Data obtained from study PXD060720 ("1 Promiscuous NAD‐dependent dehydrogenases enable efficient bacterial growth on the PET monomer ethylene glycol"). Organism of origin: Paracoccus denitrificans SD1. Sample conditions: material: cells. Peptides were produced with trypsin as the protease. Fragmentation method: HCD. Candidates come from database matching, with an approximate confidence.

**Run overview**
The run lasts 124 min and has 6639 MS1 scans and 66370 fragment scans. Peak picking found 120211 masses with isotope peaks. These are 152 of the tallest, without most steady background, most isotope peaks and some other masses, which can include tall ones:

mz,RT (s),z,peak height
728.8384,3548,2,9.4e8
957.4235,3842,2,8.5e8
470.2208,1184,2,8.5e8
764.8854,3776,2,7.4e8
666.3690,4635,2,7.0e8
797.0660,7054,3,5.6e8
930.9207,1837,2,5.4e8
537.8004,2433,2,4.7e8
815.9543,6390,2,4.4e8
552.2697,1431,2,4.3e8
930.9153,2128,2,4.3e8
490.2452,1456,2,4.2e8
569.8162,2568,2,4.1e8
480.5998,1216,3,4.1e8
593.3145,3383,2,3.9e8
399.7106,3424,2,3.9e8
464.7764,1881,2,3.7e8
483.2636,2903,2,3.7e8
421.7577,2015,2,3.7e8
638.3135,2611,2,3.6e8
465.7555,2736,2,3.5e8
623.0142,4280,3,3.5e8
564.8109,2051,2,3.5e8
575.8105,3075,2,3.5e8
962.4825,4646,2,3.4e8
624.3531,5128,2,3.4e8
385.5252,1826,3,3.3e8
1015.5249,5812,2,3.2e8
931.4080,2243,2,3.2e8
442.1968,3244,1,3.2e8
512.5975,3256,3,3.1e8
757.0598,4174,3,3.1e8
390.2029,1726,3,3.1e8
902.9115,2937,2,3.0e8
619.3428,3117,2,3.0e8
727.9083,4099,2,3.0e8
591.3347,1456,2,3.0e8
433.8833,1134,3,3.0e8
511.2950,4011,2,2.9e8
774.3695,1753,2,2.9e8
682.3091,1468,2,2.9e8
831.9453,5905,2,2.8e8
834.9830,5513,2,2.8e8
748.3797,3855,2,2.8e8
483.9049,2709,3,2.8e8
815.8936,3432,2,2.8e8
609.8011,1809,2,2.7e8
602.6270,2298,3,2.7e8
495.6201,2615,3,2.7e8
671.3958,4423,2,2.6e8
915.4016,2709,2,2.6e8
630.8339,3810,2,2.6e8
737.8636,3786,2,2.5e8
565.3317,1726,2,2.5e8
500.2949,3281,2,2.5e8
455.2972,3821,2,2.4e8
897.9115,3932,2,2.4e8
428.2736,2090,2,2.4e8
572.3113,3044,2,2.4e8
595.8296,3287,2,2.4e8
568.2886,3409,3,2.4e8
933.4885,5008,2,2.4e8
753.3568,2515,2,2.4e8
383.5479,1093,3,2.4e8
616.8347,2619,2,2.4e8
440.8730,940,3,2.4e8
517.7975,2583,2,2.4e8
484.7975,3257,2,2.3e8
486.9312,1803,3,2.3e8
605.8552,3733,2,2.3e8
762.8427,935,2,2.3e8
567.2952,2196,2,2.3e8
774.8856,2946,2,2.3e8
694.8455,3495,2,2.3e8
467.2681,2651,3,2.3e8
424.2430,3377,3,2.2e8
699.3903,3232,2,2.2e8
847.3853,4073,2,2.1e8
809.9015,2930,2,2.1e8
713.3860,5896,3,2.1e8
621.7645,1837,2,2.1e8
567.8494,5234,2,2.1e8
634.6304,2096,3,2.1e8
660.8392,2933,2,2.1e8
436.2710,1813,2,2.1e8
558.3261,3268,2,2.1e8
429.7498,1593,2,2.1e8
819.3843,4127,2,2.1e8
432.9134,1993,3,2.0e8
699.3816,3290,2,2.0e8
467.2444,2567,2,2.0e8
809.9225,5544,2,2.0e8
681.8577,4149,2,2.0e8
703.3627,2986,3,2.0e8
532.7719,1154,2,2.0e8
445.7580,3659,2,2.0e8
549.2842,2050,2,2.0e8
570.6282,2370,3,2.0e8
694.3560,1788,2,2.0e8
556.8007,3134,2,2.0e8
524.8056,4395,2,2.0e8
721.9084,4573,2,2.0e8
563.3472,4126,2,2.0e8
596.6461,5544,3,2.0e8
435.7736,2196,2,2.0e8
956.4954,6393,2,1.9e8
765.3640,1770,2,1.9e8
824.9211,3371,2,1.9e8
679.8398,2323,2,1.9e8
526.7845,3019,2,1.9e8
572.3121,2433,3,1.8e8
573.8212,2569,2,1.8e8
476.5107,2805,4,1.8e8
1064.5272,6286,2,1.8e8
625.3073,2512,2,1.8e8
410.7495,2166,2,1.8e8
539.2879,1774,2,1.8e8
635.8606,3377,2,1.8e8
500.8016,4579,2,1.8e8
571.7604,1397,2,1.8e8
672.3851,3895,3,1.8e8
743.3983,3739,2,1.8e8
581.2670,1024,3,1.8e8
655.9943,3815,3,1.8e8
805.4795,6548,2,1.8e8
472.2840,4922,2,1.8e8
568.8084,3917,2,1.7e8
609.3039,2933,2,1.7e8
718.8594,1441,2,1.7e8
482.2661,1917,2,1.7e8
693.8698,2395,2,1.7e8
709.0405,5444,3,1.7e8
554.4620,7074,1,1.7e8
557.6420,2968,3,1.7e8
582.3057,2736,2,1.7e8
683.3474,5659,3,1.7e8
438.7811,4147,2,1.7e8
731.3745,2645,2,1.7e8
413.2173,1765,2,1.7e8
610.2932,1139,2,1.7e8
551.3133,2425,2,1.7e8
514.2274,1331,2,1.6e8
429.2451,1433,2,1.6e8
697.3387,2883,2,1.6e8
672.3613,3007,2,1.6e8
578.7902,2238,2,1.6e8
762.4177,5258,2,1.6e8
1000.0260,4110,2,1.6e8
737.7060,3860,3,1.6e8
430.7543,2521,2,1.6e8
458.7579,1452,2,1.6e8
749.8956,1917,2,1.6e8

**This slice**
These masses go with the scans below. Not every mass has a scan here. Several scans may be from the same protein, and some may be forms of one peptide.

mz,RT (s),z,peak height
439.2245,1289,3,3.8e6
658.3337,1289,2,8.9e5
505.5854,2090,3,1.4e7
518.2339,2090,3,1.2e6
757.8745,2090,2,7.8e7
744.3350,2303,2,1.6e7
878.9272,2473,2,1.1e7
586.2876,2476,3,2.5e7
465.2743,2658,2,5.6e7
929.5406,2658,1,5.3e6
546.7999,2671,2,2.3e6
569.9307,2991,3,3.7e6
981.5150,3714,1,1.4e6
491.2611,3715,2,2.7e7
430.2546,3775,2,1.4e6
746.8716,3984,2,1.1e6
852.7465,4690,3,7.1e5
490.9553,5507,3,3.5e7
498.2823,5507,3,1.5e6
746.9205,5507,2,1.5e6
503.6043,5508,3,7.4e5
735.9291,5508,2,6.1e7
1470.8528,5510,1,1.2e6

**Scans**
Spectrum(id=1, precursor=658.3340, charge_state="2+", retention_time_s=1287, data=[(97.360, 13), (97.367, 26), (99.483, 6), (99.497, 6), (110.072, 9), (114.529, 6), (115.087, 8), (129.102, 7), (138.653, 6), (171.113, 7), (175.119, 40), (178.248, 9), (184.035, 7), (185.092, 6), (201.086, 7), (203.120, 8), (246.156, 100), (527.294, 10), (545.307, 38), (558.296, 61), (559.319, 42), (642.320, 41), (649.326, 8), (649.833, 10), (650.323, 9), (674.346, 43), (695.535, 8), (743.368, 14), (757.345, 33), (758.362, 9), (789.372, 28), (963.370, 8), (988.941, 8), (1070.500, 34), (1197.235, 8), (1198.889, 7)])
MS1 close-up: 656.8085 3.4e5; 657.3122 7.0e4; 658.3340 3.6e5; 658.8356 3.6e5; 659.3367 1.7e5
Likeliest peptide: AEGIRN(deam)DLAEAR
Assignment confidence: 99%
Other possibilities: none found
From: ATP synthase subunit b (atpF, A1B616)
Ions assigned: 171.113 = GI internal, 175.119 = y1, 201.086 = b2, 246.156 = y2, 527.294 = b5, 558.296 = y10++, 559.319 = y5, 642.320 = b6, 649.326 = parent-H2O++, 649.833 = parent-H2O++ 13C, 674.346 = y6, 757.345 = b7, 789.372 = y7, 1070.500 = b10

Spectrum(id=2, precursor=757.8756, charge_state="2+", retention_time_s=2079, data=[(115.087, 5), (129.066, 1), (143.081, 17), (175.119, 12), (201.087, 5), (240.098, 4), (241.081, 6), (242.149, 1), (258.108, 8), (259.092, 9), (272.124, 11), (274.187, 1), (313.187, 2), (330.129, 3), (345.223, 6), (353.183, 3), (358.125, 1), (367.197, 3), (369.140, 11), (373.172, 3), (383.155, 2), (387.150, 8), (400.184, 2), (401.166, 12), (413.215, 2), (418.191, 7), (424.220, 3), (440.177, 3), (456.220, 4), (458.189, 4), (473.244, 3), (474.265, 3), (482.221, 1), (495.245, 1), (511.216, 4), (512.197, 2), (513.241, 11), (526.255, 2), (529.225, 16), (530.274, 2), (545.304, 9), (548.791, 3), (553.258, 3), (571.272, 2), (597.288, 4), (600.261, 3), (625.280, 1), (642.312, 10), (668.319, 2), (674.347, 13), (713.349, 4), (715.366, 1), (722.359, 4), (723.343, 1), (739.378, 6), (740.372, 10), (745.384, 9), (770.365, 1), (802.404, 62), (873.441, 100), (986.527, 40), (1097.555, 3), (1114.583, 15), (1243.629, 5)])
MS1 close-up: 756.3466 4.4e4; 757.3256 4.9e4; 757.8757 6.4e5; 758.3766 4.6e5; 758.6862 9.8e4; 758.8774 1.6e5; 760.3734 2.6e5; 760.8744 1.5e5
Likeliest peptide: AAEEQIAGAEAEAVR
Assignment confidence: 99%
Other possibilities: none found
From: ATP synthase subunit b (atpF, A1B616)
Ions assigned: 115.087 = a2, 129.066 = AG internal, 143.081 = b2, 175.119 = y1, 201.087 = AE internal, 240.098 = EQ-H2O internal, 241.081 = EE-H2O internal, 242.149 = QI internal, 258.108 = EQ internal, 259.092 = EE internal, 272.124 = b3, 274.187 = y2, 313.187 = QIA internal, 330.129 = AEE internal, 345.223 = y3, 369.140 = EEQ-H2O internal, 373.172 = a4, 383.155 = b4-H2O, 387.150 = EEQ internal, 401.166 = b4, 458.189 = AEEQ internal, 474.265 = y4, 511.216 = b5-H2O, 512.197 = b5-NH3, 529.225 = b5, 545.304 = y5, 548.791 = y11-H2O++, 625.280 = b6-NH3, 642.312 = b6, 674.347 = y6, 713.349 = b7, 722.359 = y14++, 745.384 = y7, 770.365 = b8, 802.404 = y8, 873.441 = y9, 986.527 = y10, 1097.555 = y11-NH3, 1114.583 = y11, 1243.629 = y12

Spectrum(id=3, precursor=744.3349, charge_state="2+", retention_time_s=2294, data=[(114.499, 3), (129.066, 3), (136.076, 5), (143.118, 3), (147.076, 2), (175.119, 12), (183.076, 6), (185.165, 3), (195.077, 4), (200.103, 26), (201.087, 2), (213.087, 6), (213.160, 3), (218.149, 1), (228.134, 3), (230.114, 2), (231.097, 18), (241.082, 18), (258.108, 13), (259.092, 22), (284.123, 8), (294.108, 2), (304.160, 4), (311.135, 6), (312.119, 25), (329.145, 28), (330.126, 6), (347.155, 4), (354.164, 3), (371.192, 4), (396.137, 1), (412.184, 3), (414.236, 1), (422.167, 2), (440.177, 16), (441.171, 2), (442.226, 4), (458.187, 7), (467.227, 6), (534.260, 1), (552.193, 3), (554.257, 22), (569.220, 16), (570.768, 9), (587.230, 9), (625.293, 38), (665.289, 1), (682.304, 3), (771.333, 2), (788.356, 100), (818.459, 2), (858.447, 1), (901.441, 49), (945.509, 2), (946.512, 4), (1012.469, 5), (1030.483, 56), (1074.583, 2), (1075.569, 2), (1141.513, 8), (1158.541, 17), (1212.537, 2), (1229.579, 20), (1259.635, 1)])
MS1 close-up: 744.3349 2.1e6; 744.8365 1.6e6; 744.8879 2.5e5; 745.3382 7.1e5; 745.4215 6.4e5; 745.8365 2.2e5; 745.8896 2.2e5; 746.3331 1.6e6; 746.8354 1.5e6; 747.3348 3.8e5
Likeliest peptide: EEAQEIYASYER
Assignment confidence: 99%
Other possibilities: none found
From: ATP synthase subunit b (atpF, A1B616)
Ions assigned: 136.076 = imm(Y), 175.119 = y1, 183.076 = EA-H2O internal, 200.103 = AQ internal, 201.087 = EA internal, 230.114 = QE-CO internal, 231.097 = a2, 241.082 = b2-H2O, 258.108 = QE internal, 259.092 = b2, 304.160 = y2, 311.135 = EAQ-H2O internal, 312.119 = b3-H2O, 329.145 = EAQ internal, 330.126 = b3, 371.192 = QEI internal, 440.177 = b4-H2O, 442.226 = AQEI internal, 458.187 = b4, 467.227 = y3, 554.257 = y4, 569.220 = b5-H2O, 570.768 = y9-H2O++, 587.230 = b5, 625.293 = y5, 682.304 = b6-H2O, 771.333 = y6-NH3, 788.356 = y6, 901.441 = y7, 1012.469 = y8-H2O, 1030.483 = y8, 1141.513 = y9-NH3, 1158.541 = y9, 1229.579 = y10

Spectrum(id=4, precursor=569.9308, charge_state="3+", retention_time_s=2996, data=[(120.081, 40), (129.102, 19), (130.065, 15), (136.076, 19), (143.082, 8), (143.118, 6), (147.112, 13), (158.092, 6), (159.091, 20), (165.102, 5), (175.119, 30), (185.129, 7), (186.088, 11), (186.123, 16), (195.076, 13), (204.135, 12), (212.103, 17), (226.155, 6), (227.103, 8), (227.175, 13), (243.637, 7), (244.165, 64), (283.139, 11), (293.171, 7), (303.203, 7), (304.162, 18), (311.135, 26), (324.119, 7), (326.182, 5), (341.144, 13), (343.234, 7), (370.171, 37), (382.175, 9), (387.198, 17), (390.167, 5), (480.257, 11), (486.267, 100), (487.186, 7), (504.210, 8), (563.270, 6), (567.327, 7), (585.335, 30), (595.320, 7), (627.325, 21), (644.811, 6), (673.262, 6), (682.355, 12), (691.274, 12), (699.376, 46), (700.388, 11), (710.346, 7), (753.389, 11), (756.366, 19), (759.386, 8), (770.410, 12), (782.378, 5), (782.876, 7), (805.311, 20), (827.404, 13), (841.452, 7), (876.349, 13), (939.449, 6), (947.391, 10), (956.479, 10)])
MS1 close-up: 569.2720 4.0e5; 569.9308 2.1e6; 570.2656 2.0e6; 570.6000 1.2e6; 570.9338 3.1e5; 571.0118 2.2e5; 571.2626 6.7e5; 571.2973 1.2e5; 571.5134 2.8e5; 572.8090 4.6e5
Likeliest peptide: none found

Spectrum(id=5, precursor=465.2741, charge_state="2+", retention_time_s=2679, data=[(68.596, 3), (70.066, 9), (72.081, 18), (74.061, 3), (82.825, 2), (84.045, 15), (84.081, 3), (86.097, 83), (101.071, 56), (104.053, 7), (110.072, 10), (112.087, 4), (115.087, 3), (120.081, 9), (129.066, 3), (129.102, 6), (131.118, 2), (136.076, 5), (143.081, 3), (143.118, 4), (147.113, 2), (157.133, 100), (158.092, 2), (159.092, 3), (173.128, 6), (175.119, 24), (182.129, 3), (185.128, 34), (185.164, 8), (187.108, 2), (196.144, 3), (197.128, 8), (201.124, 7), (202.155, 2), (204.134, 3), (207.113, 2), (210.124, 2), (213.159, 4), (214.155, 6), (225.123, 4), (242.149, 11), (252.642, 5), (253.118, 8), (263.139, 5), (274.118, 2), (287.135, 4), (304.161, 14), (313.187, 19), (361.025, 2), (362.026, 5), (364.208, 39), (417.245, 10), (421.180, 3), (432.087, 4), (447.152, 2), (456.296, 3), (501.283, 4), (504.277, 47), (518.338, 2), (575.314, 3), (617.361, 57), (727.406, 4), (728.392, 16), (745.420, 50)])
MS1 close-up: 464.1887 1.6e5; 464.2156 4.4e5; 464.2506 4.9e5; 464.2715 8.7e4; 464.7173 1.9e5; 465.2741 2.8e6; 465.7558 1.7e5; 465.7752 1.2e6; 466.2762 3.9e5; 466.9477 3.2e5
Likeliest peptide: ALQLSIER
Assignment confidence: 99%
Other possibilities: none found
From: ATP synthase subunit b (atpF, A1B616)
Ions assigned: 84.045 = imm(E-H2O), 86.097 = imm(L/I), 101.071 = imm(Q), 112.087 = imm(R-NH3), 157.133 = a2, 158.092 = y1-NH3, 173.128 = LS-CO internal, 175.119 = y1, 185.128 = b2, 201.124 = LS internal, 214.155 = LQ-CO internal, 242.149 = LQ internal, 252.642 = y4++, 287.135 = y2-NH3, 304.161 = y2, 313.187 = b3, 364.208 = y6-H2O++, 417.245 = y3, 504.277 = y4, 617.361 = y5, 727.406 = y6-H2O, 728.392 = y6-NH3, 745.420 = y6

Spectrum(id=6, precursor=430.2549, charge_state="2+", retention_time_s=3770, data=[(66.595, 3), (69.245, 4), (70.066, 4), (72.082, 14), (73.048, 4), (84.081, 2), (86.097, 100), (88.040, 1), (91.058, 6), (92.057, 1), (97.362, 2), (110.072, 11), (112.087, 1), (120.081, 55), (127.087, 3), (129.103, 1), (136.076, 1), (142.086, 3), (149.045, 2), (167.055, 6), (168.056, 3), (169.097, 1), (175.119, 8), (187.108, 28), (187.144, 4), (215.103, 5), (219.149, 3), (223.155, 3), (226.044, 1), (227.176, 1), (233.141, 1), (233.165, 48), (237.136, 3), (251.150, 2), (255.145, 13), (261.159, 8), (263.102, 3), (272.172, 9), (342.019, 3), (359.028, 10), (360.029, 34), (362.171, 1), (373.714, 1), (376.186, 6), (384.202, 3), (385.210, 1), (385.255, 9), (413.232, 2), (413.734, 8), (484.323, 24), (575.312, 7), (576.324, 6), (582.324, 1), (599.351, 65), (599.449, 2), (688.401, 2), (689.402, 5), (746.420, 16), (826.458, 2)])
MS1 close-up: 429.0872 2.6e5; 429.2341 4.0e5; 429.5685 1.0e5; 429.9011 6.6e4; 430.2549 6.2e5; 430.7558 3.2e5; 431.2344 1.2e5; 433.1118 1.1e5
Likeliest peptide: LFDVLPR
Assignment confidence: 99%
Other possibilities: none found
From: TRAP dicarboxylate transporter-DctP subunit (Pden_4856, A1BBM2)
Ions assigned: 70.066 = imm(P), 72.082 = imm(V), 86.097 = imm(L/I), 88.040 = imm(D), 112.087 = imm(R-NH3), 120.081 = imm(F), 175.119 = y1, 187.108 = DV-CO internal, 215.103 = DV internal, 233.165 = a2, 255.145 = y2-NH3, 261.159 = b2, 263.102 = FD internal, 272.172 = y2, 362.171 = FDV internal, 373.714 = y6++, 376.186 = b3, 385.255 = y3, 484.323 = y4, 582.324 = y5-NH3, 599.351 = y5, 746.420 = y6

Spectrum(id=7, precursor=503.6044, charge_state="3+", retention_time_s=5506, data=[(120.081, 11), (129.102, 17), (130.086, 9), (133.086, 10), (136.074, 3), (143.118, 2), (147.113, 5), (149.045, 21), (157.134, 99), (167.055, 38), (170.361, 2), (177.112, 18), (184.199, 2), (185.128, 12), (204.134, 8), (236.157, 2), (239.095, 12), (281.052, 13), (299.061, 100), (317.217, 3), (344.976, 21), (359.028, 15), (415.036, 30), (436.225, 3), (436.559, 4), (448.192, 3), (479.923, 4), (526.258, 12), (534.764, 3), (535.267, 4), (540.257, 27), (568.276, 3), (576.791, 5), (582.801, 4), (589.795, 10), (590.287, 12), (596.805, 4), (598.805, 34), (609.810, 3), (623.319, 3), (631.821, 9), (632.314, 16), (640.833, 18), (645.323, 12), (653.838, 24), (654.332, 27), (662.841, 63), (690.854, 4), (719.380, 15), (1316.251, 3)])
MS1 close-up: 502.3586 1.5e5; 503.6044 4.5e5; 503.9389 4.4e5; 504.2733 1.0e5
Likeliest peptide: AIQTAIAAATEILGK with a calcium ion in place of two protons (+37.947 Da); the site is not settled
Assignment confidence: 40%
Other possibilities: none found
From: ATP synthase subunit b (atpF, A1B616), if the peptide is right
Ions assigned: 129.102 = y1-H2O, 130.086 = y1-NH3, 147.113 = y1, 157.134 = a2, 185.128 = b2, 204.134 = y2, 317.217 = y3, 479.923 = y14+++, 598.805 = y12++, 653.838 = y13-H2O++, 654.332 = y13-NH3++, 662.841 = y13++, 719.380 = y14++

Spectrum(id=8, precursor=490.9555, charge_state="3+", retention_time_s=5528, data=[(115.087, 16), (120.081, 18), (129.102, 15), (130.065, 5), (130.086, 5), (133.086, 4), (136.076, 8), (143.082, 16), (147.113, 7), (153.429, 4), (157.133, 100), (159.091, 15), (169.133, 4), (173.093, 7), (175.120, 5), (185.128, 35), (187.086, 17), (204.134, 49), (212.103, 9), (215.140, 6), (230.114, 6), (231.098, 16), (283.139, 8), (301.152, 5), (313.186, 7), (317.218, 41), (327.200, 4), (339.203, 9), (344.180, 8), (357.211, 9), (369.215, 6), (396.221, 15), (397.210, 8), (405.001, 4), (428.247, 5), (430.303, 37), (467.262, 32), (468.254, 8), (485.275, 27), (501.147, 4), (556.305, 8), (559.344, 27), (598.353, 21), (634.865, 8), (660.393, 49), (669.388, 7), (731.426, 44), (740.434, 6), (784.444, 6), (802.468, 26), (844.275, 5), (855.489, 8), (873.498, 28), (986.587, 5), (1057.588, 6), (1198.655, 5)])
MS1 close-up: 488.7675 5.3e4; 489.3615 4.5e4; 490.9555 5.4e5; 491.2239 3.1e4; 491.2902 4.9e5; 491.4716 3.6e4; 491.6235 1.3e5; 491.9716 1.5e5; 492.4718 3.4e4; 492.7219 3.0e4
Likeliest peptide: AIQTAIAAATEILGK
Assignment confidence: 99%
Other possibilities: none found
From: ATP synthase subunit b (atpF, A1B616)
Ions assigned: 115.087 = AA-CO internal, 129.102 = y1-H2O, 130.086 = y1-NH3, 143.082 = AA internal, 147.113 = y1, 157.133 = a2, 173.093 = TA internal, 185.128 = b2, 204.134 = y2, 212.103 = QT-H2O internal, 230.114 = QT internal, 231.098 = TE internal, 283.139 = QTA-H2O internal, 301.152 = QTA internal, 313.186 = b3, 317.218 = y3, 327.200 = AIAA internal, 344.180 = TEI internal, 357.211 = y7-H2O++, 396.221 = b4-H2O, 397.210 = b4-NH3, 428.247 = y9-H2O++, 430.303 = y4, 467.262 = b5-H2O, 485.275 = b5, 559.344 = y5, 598.353 = b6, 634.865 = y13-H2O++, 660.393 = y6, 669.388 = b7, 731.426 = y7, 740.434 = b8, 802.468 = y8, 855.489 = y9-H2O, 873.498 = y9, 986.587 = y10

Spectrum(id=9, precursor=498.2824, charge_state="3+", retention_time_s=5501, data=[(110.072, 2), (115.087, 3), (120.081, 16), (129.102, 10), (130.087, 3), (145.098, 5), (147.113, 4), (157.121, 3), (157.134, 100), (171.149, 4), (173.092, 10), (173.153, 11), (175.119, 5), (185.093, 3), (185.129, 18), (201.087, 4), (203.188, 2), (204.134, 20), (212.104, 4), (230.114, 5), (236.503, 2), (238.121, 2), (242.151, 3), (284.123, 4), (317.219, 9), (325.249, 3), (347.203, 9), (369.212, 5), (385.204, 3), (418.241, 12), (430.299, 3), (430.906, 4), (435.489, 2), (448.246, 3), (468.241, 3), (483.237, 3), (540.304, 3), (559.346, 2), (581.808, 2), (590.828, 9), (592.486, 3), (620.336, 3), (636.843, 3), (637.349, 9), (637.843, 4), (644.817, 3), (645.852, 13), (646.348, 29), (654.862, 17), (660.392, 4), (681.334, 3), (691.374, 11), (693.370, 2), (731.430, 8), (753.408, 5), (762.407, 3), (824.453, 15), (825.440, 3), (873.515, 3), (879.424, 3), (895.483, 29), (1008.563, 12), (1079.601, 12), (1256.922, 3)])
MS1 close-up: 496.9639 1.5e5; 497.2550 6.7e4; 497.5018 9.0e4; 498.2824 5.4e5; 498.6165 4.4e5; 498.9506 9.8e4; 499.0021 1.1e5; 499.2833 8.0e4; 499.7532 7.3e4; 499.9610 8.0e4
Likeliest peptide: unassigned

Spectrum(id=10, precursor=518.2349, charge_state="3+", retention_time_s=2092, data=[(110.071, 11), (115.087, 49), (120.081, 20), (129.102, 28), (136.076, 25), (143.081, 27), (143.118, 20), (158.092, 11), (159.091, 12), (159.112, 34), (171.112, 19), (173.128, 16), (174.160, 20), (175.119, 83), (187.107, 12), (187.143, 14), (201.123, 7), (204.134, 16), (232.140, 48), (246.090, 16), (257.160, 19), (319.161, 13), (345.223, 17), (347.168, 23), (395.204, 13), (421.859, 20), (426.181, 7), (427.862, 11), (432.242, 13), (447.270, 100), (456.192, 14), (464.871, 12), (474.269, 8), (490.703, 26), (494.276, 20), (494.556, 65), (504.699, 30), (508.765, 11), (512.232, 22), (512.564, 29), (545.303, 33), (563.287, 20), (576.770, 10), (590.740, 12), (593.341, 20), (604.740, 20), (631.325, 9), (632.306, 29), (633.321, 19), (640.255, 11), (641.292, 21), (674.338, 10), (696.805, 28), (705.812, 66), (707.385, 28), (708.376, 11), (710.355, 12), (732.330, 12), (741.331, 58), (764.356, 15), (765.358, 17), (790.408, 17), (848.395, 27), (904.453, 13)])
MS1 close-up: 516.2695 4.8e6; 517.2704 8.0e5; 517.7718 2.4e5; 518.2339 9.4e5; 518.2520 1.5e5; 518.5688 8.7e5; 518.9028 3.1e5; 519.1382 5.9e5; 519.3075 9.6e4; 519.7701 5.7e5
Against scan 2, this peptide measures about 37.95 Da heavier. The peaks in common include that scan's b2, y1, y3, y4 and y5. Moved by the same mass, divided by the ion's charge: that scan's y14++ to 741.331.
Likeliest peptide: AAEEQIAGAEAEAVR with a calcium ion in place of two protons (+37.947 Da) (unlocalised)
Assignment confidence: 90%
Other possibilities: none found
From: ATP synthase subunit b (atpF, A1B616)
Ions assigned: 115.087 = a2, 143.081 = b2, 158.092 = y1-NH3, 175.119 = y1, 257.160 = y2-NH3, 345.223 = y3, 427.862 = y12+++, 456.192 = y9++, 474.269 = y4, 494.556 = y14+++, 512.232 = parent-H2O+++, 512.564 = parent-NH3+++, 545.303 = y5, 576.770 = y11++, 641.292 = y12++, 696.805 = y13-H2O++, 705.812 = y13++, 732.330 = y14-H2O++, 741.331 = y14++

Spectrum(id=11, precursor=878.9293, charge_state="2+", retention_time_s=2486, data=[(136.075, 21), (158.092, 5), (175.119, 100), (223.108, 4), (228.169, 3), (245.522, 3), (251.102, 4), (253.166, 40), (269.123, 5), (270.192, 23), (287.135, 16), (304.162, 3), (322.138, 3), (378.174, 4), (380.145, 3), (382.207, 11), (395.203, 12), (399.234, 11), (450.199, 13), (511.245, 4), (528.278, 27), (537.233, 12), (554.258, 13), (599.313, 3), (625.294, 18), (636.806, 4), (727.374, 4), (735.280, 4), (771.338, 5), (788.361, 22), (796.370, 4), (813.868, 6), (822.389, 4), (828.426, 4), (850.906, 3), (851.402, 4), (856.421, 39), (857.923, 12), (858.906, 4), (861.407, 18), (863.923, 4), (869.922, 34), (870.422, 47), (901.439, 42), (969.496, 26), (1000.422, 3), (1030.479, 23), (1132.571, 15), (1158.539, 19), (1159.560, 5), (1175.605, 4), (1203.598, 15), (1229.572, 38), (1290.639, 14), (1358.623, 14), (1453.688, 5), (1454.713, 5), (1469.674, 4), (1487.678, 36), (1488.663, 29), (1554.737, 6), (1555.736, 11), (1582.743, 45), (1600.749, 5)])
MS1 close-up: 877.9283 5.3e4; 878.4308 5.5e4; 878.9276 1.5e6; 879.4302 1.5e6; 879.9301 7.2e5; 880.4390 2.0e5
Compared with scan 3, this peptide measures about 269.19 Da heavier. Recurring here: scan 3's y2, y4, y5, y6, y7, y8, y9 and y10. Shifted by that mass: that scan's b2 to 528.278 (b4 here), b3 to 599.313 (b5 here), b4 to 727.374 (b6 here), b5 to 856.421 (b7 here).
Likeliest peptide: LREEAQEIYASYER
Assignment confidence: 99%
Other possibilities: none found
From: ATP synthase subunit b (atpF, A1B616)
Ions assigned: 136.075 = imm(Y), 158.092 = y1-NH3, 175.119 = y1, 223.108 = SY-CO internal, 251.102 = SY internal, 253.166 = b2-NH3, 270.192 = b2, 287.135 = y2-NH3, 304.162 = y2, 322.138 = YAS internal, 380.145 = SYE internal, 382.207 = b3-NH3, 399.234 = b3, 450.199 = y3-NH3, 511.245 = b4-NH3, 528.278 = b4, 537.233 = y4-NH3, 554.258 = y4, 599.313 = b5, 625.294 = y5, 636.806 = b11-H2O++, 727.374 = b6, 771.338 = y6-NH3, 788.361 = y6, 813.868 = y13-NH3++, 822.389 = y13++, 828.426 = a7, 856.421 = b7, 869.922 = parent-H2O++, 870.422 = parent-NH3++, 901.439 = y7, 969.496 = b8, 1030.479 = y8, 1132.571 = b9, 1158.539 = y9, 1175.605 = a10, 1203.598 = b10, 1229.572 = y10, 1290.639 = b11, 1358.623 = y11, 1453.688 = b12, 1469.674 = y12-H2O, 1487.678 = y12, 1554.737 = a13, 1555.736 = a13 13C, 1582.743 = b13

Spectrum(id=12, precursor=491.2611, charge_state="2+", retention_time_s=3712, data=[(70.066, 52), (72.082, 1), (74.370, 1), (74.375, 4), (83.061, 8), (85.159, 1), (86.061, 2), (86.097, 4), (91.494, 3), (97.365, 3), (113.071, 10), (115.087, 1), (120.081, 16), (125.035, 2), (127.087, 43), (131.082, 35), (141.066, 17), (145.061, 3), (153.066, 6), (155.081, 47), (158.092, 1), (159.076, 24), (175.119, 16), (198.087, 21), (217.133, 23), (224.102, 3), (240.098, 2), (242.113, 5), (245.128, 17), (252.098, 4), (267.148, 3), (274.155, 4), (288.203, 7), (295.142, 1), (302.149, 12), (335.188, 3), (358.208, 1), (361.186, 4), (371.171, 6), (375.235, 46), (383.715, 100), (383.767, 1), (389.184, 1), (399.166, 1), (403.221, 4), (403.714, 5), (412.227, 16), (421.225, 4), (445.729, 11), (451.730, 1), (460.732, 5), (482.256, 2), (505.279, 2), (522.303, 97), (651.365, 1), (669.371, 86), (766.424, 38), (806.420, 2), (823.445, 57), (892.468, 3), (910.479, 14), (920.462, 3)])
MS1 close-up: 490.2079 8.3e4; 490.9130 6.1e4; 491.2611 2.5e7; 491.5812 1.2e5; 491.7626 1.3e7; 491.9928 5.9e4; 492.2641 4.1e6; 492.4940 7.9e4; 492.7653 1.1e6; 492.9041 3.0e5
Likeliest peptide: ASGPFFSLR
Assignment confidence: 99%
Other possibilities: none found
From: ATP synthase subunit b (atpF, A1B616)
Ions assigned: 70.066 = imm(P), 86.097 = imm(L/I), 120.081 = imm(F), 127.087 = GP-CO internal, 131.082 = a2, 141.066 = b2-H2O, 145.061 = SG internal, 155.081 = GP internal, 158.092 = y1-NH3, 159.076 = b2, 175.119 = y1, 198.087 = b3-H2O, 217.133 = PF-CO internal, 224.102 = SGP-H2O internal, 242.113 = SGP internal, 245.128 = PF internal, 288.203 = y2, 295.142 = b4-H2O, 302.149 = GPF internal, 335.188 = y5++, 358.208 = y3-NH3, 375.235 = y3, 383.715 = y6++, 389.184 = SGPF internal, 403.221 = y7-H2O++, 403.714 = y7-NH3++, 412.227 = y7++, 482.256 = parent-H2O++, 505.279 = y4-NH3, 522.303 = y4, 651.365 = y5-H2O, 669.371 = y5, 766.424 = y6, 806.420 = y7-NH3, 823.445 = y7, 892.468 = y8-H2O, 910.479 = y8

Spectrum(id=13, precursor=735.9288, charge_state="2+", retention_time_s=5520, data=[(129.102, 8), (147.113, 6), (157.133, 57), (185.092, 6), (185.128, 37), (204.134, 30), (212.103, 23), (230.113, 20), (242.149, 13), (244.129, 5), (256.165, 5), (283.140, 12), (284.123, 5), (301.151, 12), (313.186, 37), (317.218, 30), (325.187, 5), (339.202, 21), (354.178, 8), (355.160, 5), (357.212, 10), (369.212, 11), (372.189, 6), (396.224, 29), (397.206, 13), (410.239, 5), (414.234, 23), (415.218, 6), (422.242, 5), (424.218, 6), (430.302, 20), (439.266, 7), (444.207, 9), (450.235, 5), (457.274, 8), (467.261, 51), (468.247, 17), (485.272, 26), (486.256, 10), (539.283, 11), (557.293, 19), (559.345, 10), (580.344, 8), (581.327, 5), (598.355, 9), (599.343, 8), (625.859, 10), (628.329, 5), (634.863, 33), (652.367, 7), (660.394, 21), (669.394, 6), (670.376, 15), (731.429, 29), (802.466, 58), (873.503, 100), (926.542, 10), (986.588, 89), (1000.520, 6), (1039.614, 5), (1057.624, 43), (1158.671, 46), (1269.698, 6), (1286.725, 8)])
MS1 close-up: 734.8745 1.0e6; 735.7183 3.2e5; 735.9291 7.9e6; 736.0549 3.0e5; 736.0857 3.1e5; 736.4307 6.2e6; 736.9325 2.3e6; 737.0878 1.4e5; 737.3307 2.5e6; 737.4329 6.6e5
Same neutral mass as scan 8, in a different charge state and at about the same time. The peaks in common include scan 8's y3, y4, y5, y6, y7, y8, y9 and y10.
Likeliest peptide: AIQTAIAAATEILGK
Assignment confidence: 99%
Other possibilities: none found
From: ATP synthase subunit b (atpF, A1B616)
Ions assigned: 129.102 = y1-H2O, 147.113 = y1, 157.133 = a2, 185.128 = b2, 204.134 = y2, 212.103 = QT-H2O internal, 230.113 = QT internal, 242.149 = IQ internal, 244.129 = AAT internal, 256.165 = AIA internal, 283.140 = QTA-H2O internal, 301.151 = QTA internal, 313.186 = b3, 317.218 = y3, 357.212 = y7-H2O++, 396.224 = b4-H2O, 397.206 = b4-NH3, 414.234 = b4, 415.218 = ATEI internal, 430.302 = y4, 457.274 = a5, 467.261 = b5-H2O, 468.247 = b5-NH3, 485.272 = b5, 559.345 = y5, 580.344 = b6-H2O, 581.327 = b6-NH3, 598.355 = b6, 634.863 = y13-H2O++, 652.367 = b7-NH3, 660.394 = y6, 669.394 = b7, 731.429 = y7, 802.466 = y8, 873.503 = y9, 986.588 = y10, 1039.614 = y11-H2O, 1057.624 = y11, 1158.671 = y12, 1269.698 = y13-NH3, 1286.725 = y13

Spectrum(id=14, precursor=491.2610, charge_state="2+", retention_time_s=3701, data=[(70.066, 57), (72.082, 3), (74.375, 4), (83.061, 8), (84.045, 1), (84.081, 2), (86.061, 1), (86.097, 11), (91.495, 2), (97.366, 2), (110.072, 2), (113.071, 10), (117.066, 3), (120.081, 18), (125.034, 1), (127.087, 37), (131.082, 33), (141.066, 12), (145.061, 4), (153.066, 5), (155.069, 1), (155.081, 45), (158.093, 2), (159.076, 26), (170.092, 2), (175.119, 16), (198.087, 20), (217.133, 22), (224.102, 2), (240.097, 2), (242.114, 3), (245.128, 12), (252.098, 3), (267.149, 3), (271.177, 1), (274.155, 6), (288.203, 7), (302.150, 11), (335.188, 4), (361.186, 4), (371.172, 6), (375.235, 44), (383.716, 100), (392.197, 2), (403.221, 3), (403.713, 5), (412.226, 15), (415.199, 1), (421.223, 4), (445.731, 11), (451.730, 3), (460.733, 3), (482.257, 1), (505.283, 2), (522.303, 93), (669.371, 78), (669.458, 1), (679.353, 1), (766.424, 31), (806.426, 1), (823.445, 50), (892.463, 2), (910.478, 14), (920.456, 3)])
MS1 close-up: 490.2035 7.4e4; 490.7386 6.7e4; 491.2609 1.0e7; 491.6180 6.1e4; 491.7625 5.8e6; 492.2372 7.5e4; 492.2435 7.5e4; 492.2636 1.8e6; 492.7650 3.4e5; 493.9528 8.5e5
The same precursor as scan 12 and at about the same time. Recurring here: scan 12's y4, y5, y5++, y6, y6++, y7, y7++ and y8.
Likeliest peptide: ASGPFFSLR
Assignment confidence: 99%
Other possibilities: none found
From: ATP synthase subunit b (atpF, A1B616)
Ions assigned: 70.066 = imm(P), 86.097 = imm(L/I), 117.066 = SG-CO internal, 120.081 = imm(F), 127.087 = GP-CO internal, 131.082 = a2, 141.066 = b2-H2O, 145.061 = SG internal, 155.081 = GP internal, 158.093 = y1-NH3, 159.076 = b2, 175.119 = y1, 198.087 = b3-H2O, 217.133 = PF-CO internal, 224.102 = SGP-H2O internal, 242.114 = SGP internal, 245.128 = PF internal, 271.177 = y2-NH3, 288.203 = y2, 302.150 = GPF internal, 335.188 = y5++, 375.235 = y3, 383.716 = y6++, 392.197 = PFF internal, 403.221 = y7-H2O++, 403.713 = y7-NH3++, 412.226 = y7++, 482.257 = parent-H2O++, 522.303 = y4, 669.371 = y5, 766.424 = y6, 806.426 = y7-NH3, 823.445 = y7, 892.463 = y8-H2O, 910.478 = y8

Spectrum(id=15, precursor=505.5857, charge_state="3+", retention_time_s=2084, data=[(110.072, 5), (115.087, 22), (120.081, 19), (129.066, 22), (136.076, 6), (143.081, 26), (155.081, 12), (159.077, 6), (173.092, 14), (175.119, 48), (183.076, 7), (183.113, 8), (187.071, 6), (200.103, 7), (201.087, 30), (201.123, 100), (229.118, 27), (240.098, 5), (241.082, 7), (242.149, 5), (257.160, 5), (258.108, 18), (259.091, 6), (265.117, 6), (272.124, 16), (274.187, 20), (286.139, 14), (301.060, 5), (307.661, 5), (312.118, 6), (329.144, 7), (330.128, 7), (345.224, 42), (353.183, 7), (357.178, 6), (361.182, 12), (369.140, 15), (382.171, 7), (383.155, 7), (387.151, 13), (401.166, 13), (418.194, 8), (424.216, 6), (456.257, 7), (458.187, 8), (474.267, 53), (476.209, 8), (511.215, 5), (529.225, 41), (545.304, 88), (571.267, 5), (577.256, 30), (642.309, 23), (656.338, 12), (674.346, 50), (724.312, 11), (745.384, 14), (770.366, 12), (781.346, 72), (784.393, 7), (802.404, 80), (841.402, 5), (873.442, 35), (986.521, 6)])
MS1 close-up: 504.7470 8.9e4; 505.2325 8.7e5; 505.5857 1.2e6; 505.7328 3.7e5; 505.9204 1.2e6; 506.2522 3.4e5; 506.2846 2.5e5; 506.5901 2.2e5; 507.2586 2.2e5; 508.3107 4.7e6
Same neutral mass as scan 2, at another charge and at about the same time. Shared peaks include scan 2's y3, y4, y5, y6, y7, y8, y9 and y10.
Likeliest peptide: AAEEQIAGAEAEAVR
Assignment confidence: 99%
Other possibilities: none found
From: ATP synthase subunit b (atpF, A1B616)
Ions assigned: 115.087 = a2, 129.066 = AG internal, 143.081 = b2, 173.092 = AE-CO internal, 175.119 = y1, 183.076 = AE-H2O internal, 200.103 = AGA internal, 201.087 = AE internal, 240.098 = EQ-H2O internal, 241.082 = EE-H2O internal, 242.149 = QI internal, 257.160 = y2-NH3, 258.108 = EQ internal, 259.091 = EE internal, 272.124 = b3, 274.187 = y2, 312.118 = AEE-H2O internal, 329.144 = AGAE internal, 330.128 = AEE internal, 345.224 = y3, 369.140 = EEQ-H2O internal, 383.155 = b4-H2O, 387.151 = EEQ internal, 401.166 = b4, 456.257 = y4-H2O, 458.187 = AEEQ internal, 474.267 = y4, 511.215 = b5-H2O, 529.225 = b5, 545.304 = y5, 642.309 = b6, 656.338 = y6-H2O, 674.346 = y6, 745.384 = y7, 770.366 = b8, 784.393 = y8-H2O, 802.404 = y8, 841.402 = b9, 873.442 = y9, 986.521 = y10
Looks chimeric with: DLGFTDADR, charge 2, m/z 505.23; its peaks: 229.118 = b2, 286.139 = b3, 361.182 = y3, 476.209 = y4, 577.256 = y5, 781.346 = y7

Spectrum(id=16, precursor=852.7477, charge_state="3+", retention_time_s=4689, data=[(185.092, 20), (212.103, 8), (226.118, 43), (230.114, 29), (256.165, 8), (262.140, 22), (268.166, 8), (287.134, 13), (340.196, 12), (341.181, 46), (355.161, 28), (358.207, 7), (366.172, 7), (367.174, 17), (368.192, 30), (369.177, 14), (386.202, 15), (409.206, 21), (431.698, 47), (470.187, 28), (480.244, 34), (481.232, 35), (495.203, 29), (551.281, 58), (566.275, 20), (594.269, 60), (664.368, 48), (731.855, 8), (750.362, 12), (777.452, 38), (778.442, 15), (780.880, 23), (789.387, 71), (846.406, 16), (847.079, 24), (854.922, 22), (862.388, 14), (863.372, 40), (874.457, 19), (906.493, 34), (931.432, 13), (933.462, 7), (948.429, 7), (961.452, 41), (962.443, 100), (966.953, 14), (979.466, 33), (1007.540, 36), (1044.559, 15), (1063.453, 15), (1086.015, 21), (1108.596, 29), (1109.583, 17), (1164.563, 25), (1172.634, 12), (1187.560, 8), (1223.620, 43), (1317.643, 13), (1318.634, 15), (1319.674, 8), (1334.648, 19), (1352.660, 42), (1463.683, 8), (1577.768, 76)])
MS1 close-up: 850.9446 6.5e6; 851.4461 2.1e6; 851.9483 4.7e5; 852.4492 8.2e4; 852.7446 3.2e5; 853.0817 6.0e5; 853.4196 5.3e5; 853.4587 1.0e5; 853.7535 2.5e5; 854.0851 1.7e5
Likeliest peptide: QTGVPMHEVPQEDTTEIIAAFDK
Assignment confidence: 99%
Other possibilities: none found
From: TRAP dicarboxylate transporter-DctP subunit (Pden_4856, A1BBM2)
Ions assigned: 212.103 = b2-H2O, 226.118 = PQ internal, 230.114 = b2, 256.165 = IAA internal, 262.140 = y2, 287.134 = b3, 355.161 = PQE internal, 358.207 = a4, 367.174 = b7-H2O++, 368.192 = b4-H2O, 369.177 = b4-NH3, 386.202 = b4, 409.206 = y3, 431.698 = b8-H2O++, 470.187 = PQED internal, 480.244 = y4, 481.232 = b9-H2O++, 495.203 = PMHE internal, 551.281 = y5, 594.269 = PMHEV internal, 664.368 = y6, 731.855 = y13-H2O++, 777.452 = y7, 780.880 = y14-NH3++, 789.387 = y14++, 847.079 = parent-NH3+++, 862.388 = b8-H2O, 863.372 = b8-NH3, 906.493 = y8, 961.452 = b9-H2O, 962.443 = b9-NH3, 979.466 = b9, 1007.540 = y9, 1086.015 = y19++, 1108.596 = y10, 1187.560 = b11-NH3, 1223.620 = y11, 1334.648 = y12-H2O, 1352.660 = y12, 1463.683 = y13-NH3, 1577.768 = y14

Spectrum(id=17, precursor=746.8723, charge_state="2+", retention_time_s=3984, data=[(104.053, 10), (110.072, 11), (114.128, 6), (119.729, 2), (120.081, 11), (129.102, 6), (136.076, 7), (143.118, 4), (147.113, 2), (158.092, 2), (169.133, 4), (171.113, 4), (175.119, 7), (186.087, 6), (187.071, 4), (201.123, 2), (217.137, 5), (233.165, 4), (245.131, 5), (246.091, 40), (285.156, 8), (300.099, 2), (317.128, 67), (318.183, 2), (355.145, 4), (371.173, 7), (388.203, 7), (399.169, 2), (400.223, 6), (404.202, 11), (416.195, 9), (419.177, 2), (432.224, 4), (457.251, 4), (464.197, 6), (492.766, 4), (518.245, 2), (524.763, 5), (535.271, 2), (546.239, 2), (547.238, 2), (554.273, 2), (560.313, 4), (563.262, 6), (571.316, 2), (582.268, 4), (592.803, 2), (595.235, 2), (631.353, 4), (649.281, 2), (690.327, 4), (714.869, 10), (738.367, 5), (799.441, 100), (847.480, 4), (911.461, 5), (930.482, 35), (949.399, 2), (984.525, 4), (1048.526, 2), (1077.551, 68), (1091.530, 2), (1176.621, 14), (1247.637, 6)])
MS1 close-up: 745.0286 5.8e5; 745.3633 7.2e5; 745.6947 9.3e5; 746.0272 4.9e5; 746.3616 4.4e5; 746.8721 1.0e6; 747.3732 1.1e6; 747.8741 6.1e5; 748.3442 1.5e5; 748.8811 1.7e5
Likeliest peptide: MNAVFMPAAAVASGR
Assignment confidence: 99%
Other possibilities: none found
From: TRAP dicarboxylate transporter-DctP subunit (Pden_4856, A1BBM2)
Ions assigned: 104.053 = imm(M), 120.081 = imm(F), 143.118 = AV-CO internal, 158.092 = y1-NH3, 171.113 = AV internal, 175.119 = y1, 186.087 = NA internal, 246.091 = b2, 285.156 = NAV internal, 300.099 = b3-NH3, 317.128 = b3, 318.183 = AVF internal, 371.173 = MPAA internal, 388.203 = a4, 399.169 = b4-NH3, 400.223 = y9++, 416.195 = b4, 432.224 = NAVF internal, 535.271 = a5, 546.239 = b5-NH3, 560.313 = y6, 563.262 = b5, 631.353 = y7, 738.367 = parent-NH3++, 799.441 = y9, 930.482 = y10, 1077.551 = y11, 1176.621 = y12

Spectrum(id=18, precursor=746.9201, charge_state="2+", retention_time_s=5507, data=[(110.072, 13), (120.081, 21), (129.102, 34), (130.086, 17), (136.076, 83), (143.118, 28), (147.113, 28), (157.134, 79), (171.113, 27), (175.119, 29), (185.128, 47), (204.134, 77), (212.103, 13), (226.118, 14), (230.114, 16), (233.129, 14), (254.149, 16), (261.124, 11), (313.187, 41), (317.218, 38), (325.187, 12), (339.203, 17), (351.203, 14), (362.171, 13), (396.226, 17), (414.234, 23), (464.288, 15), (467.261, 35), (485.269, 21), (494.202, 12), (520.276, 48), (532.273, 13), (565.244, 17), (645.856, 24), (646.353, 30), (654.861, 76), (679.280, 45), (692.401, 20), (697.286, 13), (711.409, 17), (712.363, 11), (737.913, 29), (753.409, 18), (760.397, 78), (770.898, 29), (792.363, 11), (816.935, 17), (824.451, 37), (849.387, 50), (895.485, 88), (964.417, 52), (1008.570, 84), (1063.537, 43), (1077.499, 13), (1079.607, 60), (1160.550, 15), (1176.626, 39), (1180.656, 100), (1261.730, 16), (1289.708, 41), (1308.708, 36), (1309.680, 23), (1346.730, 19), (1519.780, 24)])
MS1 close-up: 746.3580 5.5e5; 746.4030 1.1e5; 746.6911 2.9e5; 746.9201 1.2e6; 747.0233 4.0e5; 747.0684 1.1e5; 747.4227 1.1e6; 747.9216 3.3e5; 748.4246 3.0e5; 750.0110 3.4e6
Compared with scan 8, this peptide measures about 21.98 Da heavier. The peaks in common include that scan's b2, b3, b5, y1, y2 and y3. Moved by the same mass: that scan's y7 to 753.409, y8 to 824.451, y9 to 895.485, y10 to 1008.570.
Likeliest peptide: AIQTAIAAATEILGK with a sodium ion in place of a proton (+21.982 Da) (unlocalised)
Assignment confidence: 90%
Other possibilities: none found
From: ATP synthase subunit b (atpF, A1B616)
Ions assigned: 129.102 = y1-H2O, 130.086 = y1-NH3, 143.118 = LG-CO internal, 147.113 = y1, 157.134 = a2, 171.113 = LG internal, 185.128 = b2, 204.134 = y2, 212.103 = QT-H2O internal, 230.114 = QT internal, 313.187 = b3, 317.218 = y3, 396.226 = b4-H2O, 414.234 = b4, 467.261 = b5-H2O, 485.269 = b5, 645.856 = y13-H2O++, 646.353 = y13-NH3++, 654.861 = y13++, 711.409 = y14++, 737.913 = parent-H2O++, 753.409 = y7, 824.451 = y8, 895.485 = y9, 1008.570 = y10, 1063.537 = b11, 1079.607 = y11, 1176.626 = b12, 1180.656 = y12, 1289.708 = b13, 1308.708 = y13, 1346.730 = b14

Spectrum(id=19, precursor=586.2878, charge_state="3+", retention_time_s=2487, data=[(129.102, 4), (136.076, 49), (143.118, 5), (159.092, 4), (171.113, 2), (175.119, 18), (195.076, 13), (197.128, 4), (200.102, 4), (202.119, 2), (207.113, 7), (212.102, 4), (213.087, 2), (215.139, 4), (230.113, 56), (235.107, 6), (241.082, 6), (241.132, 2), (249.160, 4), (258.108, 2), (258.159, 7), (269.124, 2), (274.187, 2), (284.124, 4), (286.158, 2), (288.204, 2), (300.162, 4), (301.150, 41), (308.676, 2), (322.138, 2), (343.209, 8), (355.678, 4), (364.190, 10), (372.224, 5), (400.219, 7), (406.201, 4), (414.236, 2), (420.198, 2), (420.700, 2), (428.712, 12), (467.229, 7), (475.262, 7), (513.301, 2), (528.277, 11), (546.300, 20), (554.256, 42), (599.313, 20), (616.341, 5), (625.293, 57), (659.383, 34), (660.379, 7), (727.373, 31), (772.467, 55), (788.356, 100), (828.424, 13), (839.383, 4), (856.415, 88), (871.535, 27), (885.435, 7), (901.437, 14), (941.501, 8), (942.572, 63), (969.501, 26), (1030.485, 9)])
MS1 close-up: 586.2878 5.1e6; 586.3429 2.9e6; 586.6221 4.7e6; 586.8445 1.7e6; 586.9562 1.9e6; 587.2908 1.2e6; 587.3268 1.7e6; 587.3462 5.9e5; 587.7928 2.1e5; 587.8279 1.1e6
The same neutral mass as scan 11, at another charge and at about the same time. The peaks in common include that scan's b7, b8, y1, y4, y5, y6, y7 and y8.
Likeliest peptide: LREEAQEIYASYER
Assignment confidence: 99%
Other possibilities: none found
From: ATP synthase subunit b (atpF, A1B616)
Ions assigned: 136.076 = imm(Y), 175.119 = y1, 200.102 = AQ internal, 207.113 = YA-CO internal, 230.113 = QE-CO internal, 235.107 = YA internal, 258.108 = QE internal, 300.162 = b5++, 322.138 = YAS internal, 355.678 = b6-NH3++, 364.190 = b6++, 420.198 = b7-NH3++, 428.712 = b7++, 467.229 = y3, 528.277 = b4, 554.256 = y4, 599.313 = b5, 625.293 = y5, 727.373 = b6, 788.356 = y6, 828.424 = a7, 839.383 = b7-NH3, 856.415 = b7, 901.437 = y7, 941.501 = a8, 969.501 = b8, 1030.485 = y8

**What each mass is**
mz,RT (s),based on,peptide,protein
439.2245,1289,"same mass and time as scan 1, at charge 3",AEGIRN(deam)DLAEAR,atpF
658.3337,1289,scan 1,AEGIRN(deam)DLAEAR,atpF
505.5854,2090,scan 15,AAEEQIAGAEAEAVR,atpF
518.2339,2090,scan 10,AAEEQIAGAEAEAVR with a calcium ion in place of two protons (+37.947 Da); the site is not settled,atpF
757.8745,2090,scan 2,AAEEQIAGAEAEAVR,atpF
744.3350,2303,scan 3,EEAQEIYASYER,atpF
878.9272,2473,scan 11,LREEAQEIYASYER,atpF
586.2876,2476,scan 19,LREEAQEIYASYER,atpF
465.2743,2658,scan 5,ALQLSIER,atpF
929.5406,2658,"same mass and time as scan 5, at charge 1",ALQLSIER,atpF
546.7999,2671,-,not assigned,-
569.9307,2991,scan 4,not assigned,-
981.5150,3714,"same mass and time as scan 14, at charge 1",ASGPFFSLR,atpF
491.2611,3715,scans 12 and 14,ASGPFFSLR,atpF
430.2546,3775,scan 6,LFDVLPR,TRAP dicarboxylate transporter-DctP subunit (A1BBM2)
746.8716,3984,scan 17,MNAVFMPAAAVASGR,TRAP dicarboxylate transporter-DctP subunit (A1BBM2)
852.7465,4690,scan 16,QTGVPMHEVPQEDTTEIIAAFDK,TRAP dicarboxylate transporter-DctP subunit (A1BBM2)
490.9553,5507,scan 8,AIQTAIAAATEILGK,atpF
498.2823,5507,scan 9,not assigned,-
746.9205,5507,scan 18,"AIQTAIAAATEILGK plus a sodium ion in place of a proton (+21.982 Da), site not determined",atpF
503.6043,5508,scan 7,AIQTAIAAATEILGK with a calcium ion in place of two protons (+37.947 Da) (unlocalised) (only a guess),"atpF, if the peptide is right"
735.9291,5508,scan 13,AIQTAIAAATEILGK,atpF
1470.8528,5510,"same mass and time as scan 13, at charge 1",AIQTAIAAATEILGK,atpF

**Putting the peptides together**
- Scans 1, 2, 3, 5, 8, 10, 11, 12, 13, 14, 15, 18 and 19: 7 peptides of ATP synthase subunit b (atpF, A1B616). These scans cover residues 18-26, 60-71, 73-86, 116-123, 127-141 and 147-161 of its 184 residues. Scan 7 may belong here too.
- Scans 6, 16 and 17: 3 peptides of TRAP dicarboxylate transporter-DctP subunit (Pden_4856, A1BBM2). These scans cover residues 131-137, 232-246 and 287-309 of its 328 residues.